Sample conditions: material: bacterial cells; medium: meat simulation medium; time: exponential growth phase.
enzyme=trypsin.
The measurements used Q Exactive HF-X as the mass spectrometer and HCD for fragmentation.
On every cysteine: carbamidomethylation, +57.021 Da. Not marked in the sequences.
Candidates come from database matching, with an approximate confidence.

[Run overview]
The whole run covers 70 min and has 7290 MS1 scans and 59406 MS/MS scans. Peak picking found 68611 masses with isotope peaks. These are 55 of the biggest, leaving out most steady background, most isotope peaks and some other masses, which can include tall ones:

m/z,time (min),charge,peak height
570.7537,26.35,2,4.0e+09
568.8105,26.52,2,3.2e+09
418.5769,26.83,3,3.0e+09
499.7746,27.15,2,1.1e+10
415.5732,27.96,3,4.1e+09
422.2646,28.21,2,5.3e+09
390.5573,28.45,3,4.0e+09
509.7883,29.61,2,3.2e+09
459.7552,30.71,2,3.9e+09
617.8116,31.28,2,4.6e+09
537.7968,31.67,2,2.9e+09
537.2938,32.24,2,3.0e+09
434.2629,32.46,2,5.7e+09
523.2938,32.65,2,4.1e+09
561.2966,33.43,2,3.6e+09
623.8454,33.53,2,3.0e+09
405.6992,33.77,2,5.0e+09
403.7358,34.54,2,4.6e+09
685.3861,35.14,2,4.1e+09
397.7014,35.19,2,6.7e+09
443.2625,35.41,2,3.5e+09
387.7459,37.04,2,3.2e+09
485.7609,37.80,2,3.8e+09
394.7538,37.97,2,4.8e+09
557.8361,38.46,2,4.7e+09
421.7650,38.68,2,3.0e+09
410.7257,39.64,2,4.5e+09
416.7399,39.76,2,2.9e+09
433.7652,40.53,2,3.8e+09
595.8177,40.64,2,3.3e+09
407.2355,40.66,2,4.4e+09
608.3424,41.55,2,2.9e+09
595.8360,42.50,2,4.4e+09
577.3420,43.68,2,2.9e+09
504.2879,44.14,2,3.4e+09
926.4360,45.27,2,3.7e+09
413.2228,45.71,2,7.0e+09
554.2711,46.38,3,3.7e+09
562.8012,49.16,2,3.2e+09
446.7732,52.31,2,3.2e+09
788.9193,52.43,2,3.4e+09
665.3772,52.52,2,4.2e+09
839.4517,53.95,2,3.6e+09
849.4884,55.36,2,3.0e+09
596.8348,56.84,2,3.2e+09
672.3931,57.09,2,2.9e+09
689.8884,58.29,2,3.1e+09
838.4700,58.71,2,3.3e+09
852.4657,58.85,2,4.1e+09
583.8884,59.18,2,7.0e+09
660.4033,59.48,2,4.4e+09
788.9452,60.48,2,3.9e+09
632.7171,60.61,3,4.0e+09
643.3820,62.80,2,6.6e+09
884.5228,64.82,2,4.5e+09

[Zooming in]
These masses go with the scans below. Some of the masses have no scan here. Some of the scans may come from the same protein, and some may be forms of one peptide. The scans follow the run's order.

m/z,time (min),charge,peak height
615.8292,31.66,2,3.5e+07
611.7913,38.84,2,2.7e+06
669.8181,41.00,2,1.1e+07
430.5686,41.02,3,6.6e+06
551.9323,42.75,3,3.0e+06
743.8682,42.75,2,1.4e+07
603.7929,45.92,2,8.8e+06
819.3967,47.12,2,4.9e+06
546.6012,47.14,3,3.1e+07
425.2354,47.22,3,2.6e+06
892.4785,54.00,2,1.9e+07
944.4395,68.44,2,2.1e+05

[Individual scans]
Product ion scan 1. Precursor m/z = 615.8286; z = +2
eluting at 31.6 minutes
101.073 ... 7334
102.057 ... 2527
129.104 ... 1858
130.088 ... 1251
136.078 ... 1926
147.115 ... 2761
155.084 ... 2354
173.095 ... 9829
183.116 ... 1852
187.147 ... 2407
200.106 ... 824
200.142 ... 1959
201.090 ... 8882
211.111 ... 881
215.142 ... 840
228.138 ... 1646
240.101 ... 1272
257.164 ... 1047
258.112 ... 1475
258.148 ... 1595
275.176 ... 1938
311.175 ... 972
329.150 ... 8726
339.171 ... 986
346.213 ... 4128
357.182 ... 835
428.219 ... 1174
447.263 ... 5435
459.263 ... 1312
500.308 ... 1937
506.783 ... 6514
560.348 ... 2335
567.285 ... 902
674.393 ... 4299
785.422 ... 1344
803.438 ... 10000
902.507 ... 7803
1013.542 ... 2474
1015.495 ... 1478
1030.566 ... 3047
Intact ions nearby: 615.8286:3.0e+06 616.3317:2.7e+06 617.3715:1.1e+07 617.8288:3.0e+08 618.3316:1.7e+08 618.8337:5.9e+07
Peaks accounted for:
- 147.115: y1
- 275.176: y2
- 346.213: y3
- 447.263: y4
- 560.348: y5
- 674.393: y6
- 803.438: y7
- 902.507: y8
- 1030.566: y9
- 201.090: b2
- 329.150: b3
- 428.219: b4
- 129.104: y1-H2O
- 130.088: y1-NH3
- 257.164: y2-H2O
- 258.148: y2-NH3
- 785.422: y7-H2O
- 1013.542: y9-NH3
- 506.783: y9-H2O^2+
- 173.095: a2
- 187.147: internal LT-CO
- 200.106: internal AQ
- 200.142: internal QV-CO
- 215.142: internal LT
- 228.138: internal QV
- 240.101: internal EQ-H2O
- 258.112: internal EQ
- 339.171: internal EQV-H2O
- 357.182: internal EQV
- 101.073: imm. Q
- 102.057: imm. E
Proposed peptide: AEQVENLTAQK
How sure: very strong
Source protein: Chromosome partition protein Smc (smc, A0A1D2JXC4)

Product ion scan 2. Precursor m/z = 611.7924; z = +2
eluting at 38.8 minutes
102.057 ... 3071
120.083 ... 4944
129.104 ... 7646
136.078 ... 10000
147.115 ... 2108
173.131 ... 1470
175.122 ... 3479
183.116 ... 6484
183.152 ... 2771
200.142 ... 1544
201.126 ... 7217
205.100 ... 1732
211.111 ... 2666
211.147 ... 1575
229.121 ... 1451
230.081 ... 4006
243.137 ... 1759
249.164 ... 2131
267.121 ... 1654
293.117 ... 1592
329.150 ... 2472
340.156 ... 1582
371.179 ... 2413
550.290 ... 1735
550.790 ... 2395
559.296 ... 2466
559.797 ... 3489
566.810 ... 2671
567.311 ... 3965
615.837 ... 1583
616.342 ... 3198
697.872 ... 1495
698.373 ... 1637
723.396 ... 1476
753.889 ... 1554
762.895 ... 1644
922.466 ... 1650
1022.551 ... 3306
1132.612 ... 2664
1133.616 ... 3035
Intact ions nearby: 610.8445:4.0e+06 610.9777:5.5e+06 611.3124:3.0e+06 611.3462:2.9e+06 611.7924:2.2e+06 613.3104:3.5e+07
Peaks accounted for:
- 147.115: y1
- 205.100: b2
- 120.083: imm. F
- 136.078: imm. Y
Proposed peptide: FGSYM(+15.99)QAFQK
How sure: weak
Source protein: Chromosome partition protein Smc (smc, A0A1D2JXC4), if the peptide is right

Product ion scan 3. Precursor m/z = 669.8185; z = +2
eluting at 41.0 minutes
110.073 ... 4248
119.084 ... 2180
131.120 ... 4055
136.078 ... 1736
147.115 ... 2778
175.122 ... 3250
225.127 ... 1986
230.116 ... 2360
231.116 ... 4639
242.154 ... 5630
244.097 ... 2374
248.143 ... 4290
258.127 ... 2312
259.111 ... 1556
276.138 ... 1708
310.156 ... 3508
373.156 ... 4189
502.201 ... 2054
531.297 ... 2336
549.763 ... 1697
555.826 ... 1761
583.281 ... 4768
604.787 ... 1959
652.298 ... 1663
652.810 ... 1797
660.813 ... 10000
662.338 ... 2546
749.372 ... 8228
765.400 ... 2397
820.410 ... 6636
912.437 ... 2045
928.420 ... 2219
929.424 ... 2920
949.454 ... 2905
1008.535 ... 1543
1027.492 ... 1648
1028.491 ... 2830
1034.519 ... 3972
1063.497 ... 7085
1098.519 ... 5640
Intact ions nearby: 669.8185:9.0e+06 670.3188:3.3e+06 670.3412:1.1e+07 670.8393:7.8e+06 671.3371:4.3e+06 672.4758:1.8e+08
Peaks accounted for:
- 175.122: y1
- 531.297: y4
- 662.338: y5
- 749.372: y6
- 820.410: y7
- 949.454: y8
- 1063.497: y9
- 276.138: b2
- 258.127: b2-H2O
- 259.111: b2-NH3
- 373.156: b3-NH3
- 502.201: b4-NH3
- 248.143: a2
- 660.813: prec-H2O^2+
- 244.097: internal NE
Proposed peptide: QFNEASMNLER
How sure: very strong
Source protein: Chromosome partition protein Smc (smc, A0A1D2JXC4)

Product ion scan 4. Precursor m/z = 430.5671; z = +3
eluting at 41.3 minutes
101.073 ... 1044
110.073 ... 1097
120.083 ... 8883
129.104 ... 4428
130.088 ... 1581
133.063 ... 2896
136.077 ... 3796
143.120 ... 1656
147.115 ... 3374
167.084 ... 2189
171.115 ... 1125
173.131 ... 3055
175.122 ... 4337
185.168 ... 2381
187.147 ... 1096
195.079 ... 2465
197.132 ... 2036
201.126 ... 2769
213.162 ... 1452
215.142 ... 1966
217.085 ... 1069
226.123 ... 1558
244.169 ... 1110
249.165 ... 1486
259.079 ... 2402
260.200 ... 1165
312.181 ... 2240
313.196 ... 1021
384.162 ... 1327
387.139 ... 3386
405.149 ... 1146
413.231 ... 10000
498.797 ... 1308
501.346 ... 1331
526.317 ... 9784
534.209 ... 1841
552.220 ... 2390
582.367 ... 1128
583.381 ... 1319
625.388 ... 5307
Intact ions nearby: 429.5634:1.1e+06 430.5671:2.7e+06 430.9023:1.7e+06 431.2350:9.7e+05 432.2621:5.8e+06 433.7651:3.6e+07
Peaks accounted for:
- 175.122: y1
- 312.181: y2
- 413.231: y3
- 526.317: y4
- 625.388: y5
- 313.196: y5^2+
- 405.149: b3
- 552.220: b4
- 259.079: b2-H2O
- 387.139: b3-H2O
- 534.209: b4-H2O
- 185.168: internal IV-CO
- 187.147: internal IT-CO
- 197.132: internal IT-H2O
- 213.162: internal IV
- 215.142: internal IT
- 101.073: imm. Q
- 110.073: imm. H
- 120.083: imm. F
Proposed peptide: EM(+15.99)QFIVITHR
How sure: very strong
Source protein: Chromosome partition protein Smc (smc, A0A1D2JXC4)

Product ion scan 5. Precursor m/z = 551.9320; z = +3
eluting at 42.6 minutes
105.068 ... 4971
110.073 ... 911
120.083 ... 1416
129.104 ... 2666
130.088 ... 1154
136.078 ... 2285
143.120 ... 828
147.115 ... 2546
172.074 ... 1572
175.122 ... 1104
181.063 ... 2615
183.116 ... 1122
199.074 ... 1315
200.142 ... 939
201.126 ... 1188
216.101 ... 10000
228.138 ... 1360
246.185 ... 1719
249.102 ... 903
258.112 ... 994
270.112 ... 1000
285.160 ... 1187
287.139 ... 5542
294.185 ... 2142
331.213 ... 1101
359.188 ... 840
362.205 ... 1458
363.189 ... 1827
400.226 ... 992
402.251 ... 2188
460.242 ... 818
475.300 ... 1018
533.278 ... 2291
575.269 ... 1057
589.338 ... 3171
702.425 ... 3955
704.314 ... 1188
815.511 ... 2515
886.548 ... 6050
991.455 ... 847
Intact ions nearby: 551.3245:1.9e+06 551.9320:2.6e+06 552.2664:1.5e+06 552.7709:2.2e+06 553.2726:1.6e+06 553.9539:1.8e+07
Peaks accounted for:
- 147.115: y1
- 246.185: y2
- 228.138: b2
- 130.088: y1-NH3
- 200.142: a2
- 110.073: imm. H
- 120.083: imm. F
- 136.078: imm. Y
Proposed peptide: INENM(+15.99)HIYDFDVK
How sure: strong
Source protein: Chromosome partition protein Smc (smc, A0A1D2JXC4)

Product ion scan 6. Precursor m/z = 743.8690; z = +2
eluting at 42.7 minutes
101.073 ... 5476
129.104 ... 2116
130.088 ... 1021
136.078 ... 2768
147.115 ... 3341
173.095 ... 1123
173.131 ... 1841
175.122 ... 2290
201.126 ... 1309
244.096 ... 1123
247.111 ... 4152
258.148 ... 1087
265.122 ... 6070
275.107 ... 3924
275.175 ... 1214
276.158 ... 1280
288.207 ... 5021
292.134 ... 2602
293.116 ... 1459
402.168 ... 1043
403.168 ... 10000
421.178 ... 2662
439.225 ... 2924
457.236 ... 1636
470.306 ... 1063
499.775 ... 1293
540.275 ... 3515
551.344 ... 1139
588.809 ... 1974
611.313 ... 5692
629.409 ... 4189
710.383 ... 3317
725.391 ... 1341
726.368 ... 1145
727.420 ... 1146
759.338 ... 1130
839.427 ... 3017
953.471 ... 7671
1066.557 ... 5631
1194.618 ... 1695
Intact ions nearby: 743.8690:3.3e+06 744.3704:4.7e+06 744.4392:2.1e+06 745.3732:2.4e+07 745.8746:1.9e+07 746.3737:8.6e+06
Peaks accounted for:
- 147.115: y1
- 276.158: y2
- 439.225: y3
- 540.275: y4
- 611.313: y5
- 710.383: y6
- 839.427: y7
- 953.471: y8
- 1066.557: y9
- 1194.618: y10
- 293.116: b2
- 421.178: b3
- 129.104: y1-H2O
- 130.088: y1-NH3
- 258.148: y2-H2O
- 588.809: y10-H2O^2+
- 275.107: b2-H2O
- 403.168: b3-H2O
- 759.338: b6-H2O
- 265.122: a2
- 173.095: internal AT
- 244.096: internal NE
- 292.134: internal YQ
- 101.073: imm. Q
- 136.078: imm. Y
Proposed peptide: EYQLNEVATYEK
How sure: very strong
Source protein: Chromosome partition protein Smc (smc, A0A1D2JXC4)

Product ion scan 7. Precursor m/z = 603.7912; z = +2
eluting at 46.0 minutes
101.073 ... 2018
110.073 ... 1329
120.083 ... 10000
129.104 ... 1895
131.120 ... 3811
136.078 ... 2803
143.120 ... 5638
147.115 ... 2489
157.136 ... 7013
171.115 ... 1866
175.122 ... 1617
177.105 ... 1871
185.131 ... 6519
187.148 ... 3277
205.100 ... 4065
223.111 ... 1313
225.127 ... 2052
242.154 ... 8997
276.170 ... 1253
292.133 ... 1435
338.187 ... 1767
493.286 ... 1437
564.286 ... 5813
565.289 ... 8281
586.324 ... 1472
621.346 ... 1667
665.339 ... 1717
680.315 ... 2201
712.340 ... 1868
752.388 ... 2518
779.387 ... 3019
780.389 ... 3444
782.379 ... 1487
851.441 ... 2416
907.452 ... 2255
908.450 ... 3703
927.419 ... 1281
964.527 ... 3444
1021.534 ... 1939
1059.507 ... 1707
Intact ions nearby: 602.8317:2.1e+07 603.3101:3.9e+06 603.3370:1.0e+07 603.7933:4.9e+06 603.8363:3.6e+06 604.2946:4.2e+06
Peaks accounted for:
- 147.115: y1
- 493.286: y4
- 621.346: y5
- 752.388: y6
- 1059.507: y9
- 205.100: b2
- 292.133: b3
- 129.104: y1-H2O
- 177.105: a2
- 101.073: imm. Q
- 120.083: imm. F
- 136.078: imm. Y
Proposed peptide: FGSYMQAFQK
How sure: very strong
Source protein: Chromosome partition protein Smc (smc, A0A1D2JXC4)

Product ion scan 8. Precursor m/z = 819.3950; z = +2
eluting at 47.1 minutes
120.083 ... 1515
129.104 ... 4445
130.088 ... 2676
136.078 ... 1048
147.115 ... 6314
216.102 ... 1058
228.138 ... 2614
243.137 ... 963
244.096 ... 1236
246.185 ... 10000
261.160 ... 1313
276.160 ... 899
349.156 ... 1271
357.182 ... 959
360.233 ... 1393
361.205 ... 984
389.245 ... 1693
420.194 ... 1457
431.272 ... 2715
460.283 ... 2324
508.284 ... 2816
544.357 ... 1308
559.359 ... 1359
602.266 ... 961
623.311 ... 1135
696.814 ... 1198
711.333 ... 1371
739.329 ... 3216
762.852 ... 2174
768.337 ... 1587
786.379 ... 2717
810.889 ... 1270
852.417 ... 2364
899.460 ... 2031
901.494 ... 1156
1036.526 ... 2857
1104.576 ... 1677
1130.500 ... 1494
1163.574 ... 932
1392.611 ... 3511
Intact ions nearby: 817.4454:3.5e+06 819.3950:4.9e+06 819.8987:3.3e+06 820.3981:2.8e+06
Relative to scan 5, the neutral mass is about 16.00 Da lighter. The peaks in common include that scan's b2, y1 and y2.
Peaks accounted for:
- 147.115: y1
- 246.185: y2
- 508.284: y4
- 623.311: y5
- 786.379: y6
- 899.460: y7
- 1036.526: y8
- 762.852: y12^2+
- 228.138: b2
- 357.182: b3
- 602.266: b5
- 739.329: b6
- 852.417: b7
- 1130.500: b9
- 1392.611: b11
- 696.814: b11^2+
- 129.104: y1-H2O
- 130.088: y1-NH3
- 711.333: a6
- 810.889: prec-NH3^2+
- 216.102: internal NE-CO
- 244.096: internal NE
- 120.083: imm. F
- 136.078: imm. Y
Proposed peptide: INENMHIYDFDVK
How sure: very strong
Source protein: Chromosome partition protein Smc (smc, A0A1D2JXC4)

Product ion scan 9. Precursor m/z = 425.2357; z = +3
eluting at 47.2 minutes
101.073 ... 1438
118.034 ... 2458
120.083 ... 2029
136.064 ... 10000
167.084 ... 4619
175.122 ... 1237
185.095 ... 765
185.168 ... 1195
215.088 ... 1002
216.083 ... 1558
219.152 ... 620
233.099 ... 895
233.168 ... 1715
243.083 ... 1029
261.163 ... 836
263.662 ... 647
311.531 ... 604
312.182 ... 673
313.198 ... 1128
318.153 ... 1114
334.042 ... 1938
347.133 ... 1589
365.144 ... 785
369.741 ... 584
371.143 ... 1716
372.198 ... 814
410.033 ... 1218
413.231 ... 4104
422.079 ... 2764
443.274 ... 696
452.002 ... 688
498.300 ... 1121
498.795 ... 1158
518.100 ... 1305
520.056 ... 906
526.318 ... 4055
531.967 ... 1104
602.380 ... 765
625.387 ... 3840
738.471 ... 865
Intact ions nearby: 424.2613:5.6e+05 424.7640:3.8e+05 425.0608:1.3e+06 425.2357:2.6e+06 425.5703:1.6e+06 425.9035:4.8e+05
Compared with scan 4, the neutral mass is about 15.99 Da lighter. Recurring here: scan 4's y1, y2, y3, y4, y5 and y5^2+.
Peaks accounted for:
- 175.122: y1
- 312.182: y2
- 413.231: y3
- 526.318: y4
- 263.662: y4^2+
- 625.387: y5
- 313.198: y5^2+
- 738.471: y6
- 369.741: y6^2+
- 443.274: y7^2+
- 498.300: y8-H2O^2+
- 498.795: y8-NH3^2+
- 243.083: b2-H2O
- 371.143: b3-H2O
- 233.099: a2
- 101.073: imm. Q
- 120.083: imm. F
Proposed peptide: EMQFIVITHR
How sure: very strong
Source protein: Chromosome partition protein Smc (smc, A0A1D2JXC4)

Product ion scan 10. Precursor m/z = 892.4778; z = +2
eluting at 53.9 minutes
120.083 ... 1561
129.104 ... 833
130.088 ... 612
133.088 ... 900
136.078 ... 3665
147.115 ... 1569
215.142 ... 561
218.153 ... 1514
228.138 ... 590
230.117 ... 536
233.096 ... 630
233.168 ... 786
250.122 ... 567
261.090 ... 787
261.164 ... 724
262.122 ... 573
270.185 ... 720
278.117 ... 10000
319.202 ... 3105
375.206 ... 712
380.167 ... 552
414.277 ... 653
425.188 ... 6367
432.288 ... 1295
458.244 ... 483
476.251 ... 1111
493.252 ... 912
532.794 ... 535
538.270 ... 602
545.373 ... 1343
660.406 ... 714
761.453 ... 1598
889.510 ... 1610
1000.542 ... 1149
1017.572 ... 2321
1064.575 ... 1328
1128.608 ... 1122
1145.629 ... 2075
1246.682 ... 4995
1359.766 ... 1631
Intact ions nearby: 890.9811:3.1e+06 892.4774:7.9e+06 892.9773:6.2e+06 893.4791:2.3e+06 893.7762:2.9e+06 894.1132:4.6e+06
Peaks accounted for:
- 147.115: y1
- 218.153: y2
- 319.202: y3
- 432.288: y4
- 545.373: y5
- 660.406: y6
- 761.453: y7
- 889.510: y8
- 1017.572: y9
- 1145.629: y10
- 1246.682: y11
- 1359.766: y12
- 278.117: b2
- 425.188: b3
- 538.270: b4
- 129.104: y1-H2O
- 130.088: y1-NH3
- 414.277: y4-H2O
- 1000.542: y9-NH3
- 1128.608: y10-NH3
- 261.090: b2-NH3
- 250.122: a2
- 215.142: internal LT
- 230.117: internal TQ
- 233.168: internal FL-CO
- 261.164: internal FL
- 262.122: internal NF
- 375.206: internal NFL
- 120.083: imm. F
- 136.078: imm. Y
Proposed peptide: YNFLTQQQTDLLTAK
How sure: very strong
Source protein: Chromosome partition protein Smc (smc, A0A1D2JXC4)

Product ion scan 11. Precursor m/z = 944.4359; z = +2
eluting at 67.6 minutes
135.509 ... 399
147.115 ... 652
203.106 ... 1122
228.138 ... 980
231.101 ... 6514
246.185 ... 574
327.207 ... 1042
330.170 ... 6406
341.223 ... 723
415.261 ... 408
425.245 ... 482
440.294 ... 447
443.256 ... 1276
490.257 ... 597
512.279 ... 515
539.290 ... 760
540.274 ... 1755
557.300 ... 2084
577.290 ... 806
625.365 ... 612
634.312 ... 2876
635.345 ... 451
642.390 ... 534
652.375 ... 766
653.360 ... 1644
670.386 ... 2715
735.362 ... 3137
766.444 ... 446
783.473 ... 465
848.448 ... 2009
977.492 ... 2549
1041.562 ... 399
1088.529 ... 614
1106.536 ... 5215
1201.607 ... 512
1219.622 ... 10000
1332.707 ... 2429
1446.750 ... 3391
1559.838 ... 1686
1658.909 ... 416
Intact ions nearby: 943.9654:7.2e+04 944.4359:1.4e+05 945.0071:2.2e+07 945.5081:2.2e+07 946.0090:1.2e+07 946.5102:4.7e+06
Peaks accounted for: no ion series assigned
Proposed peptide: no peptide assigned

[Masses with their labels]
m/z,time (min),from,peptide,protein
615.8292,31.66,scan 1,AEQVENLTAQK,smc
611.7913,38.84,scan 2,FGSYM(+15.99)QAFQK (uncertain),"smc, if the peptide is right"
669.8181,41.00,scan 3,QFNEASMNLER,smc
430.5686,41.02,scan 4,EM(+15.99)QFIVITHR,smc
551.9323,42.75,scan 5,INENM(+15.99)HIYDFDVK,smc
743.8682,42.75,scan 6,EYQLNEVATYEK,smc
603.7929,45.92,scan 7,FGSYMQAFQK,smc
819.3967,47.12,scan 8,INENMHIYDFDVK,smc
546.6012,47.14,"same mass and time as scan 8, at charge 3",INENMHIYDFDVK,smc
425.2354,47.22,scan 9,EMQFIVITHR,smc
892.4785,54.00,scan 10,YNFLTQQQTDLLTAK,smc
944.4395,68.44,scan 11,unknown,-

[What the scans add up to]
- Scans 1, 3, 4, 5, 6, 7, 8, 9 and 10: 7 peptides of Chromosome partition protein Smc (smc, A0A1D2JXC4). These scans cover residues 745-757, 806-816, 911-933, 1001-1015 and 1131-1150 of its 1187 residues. Scan 2 may belong here too.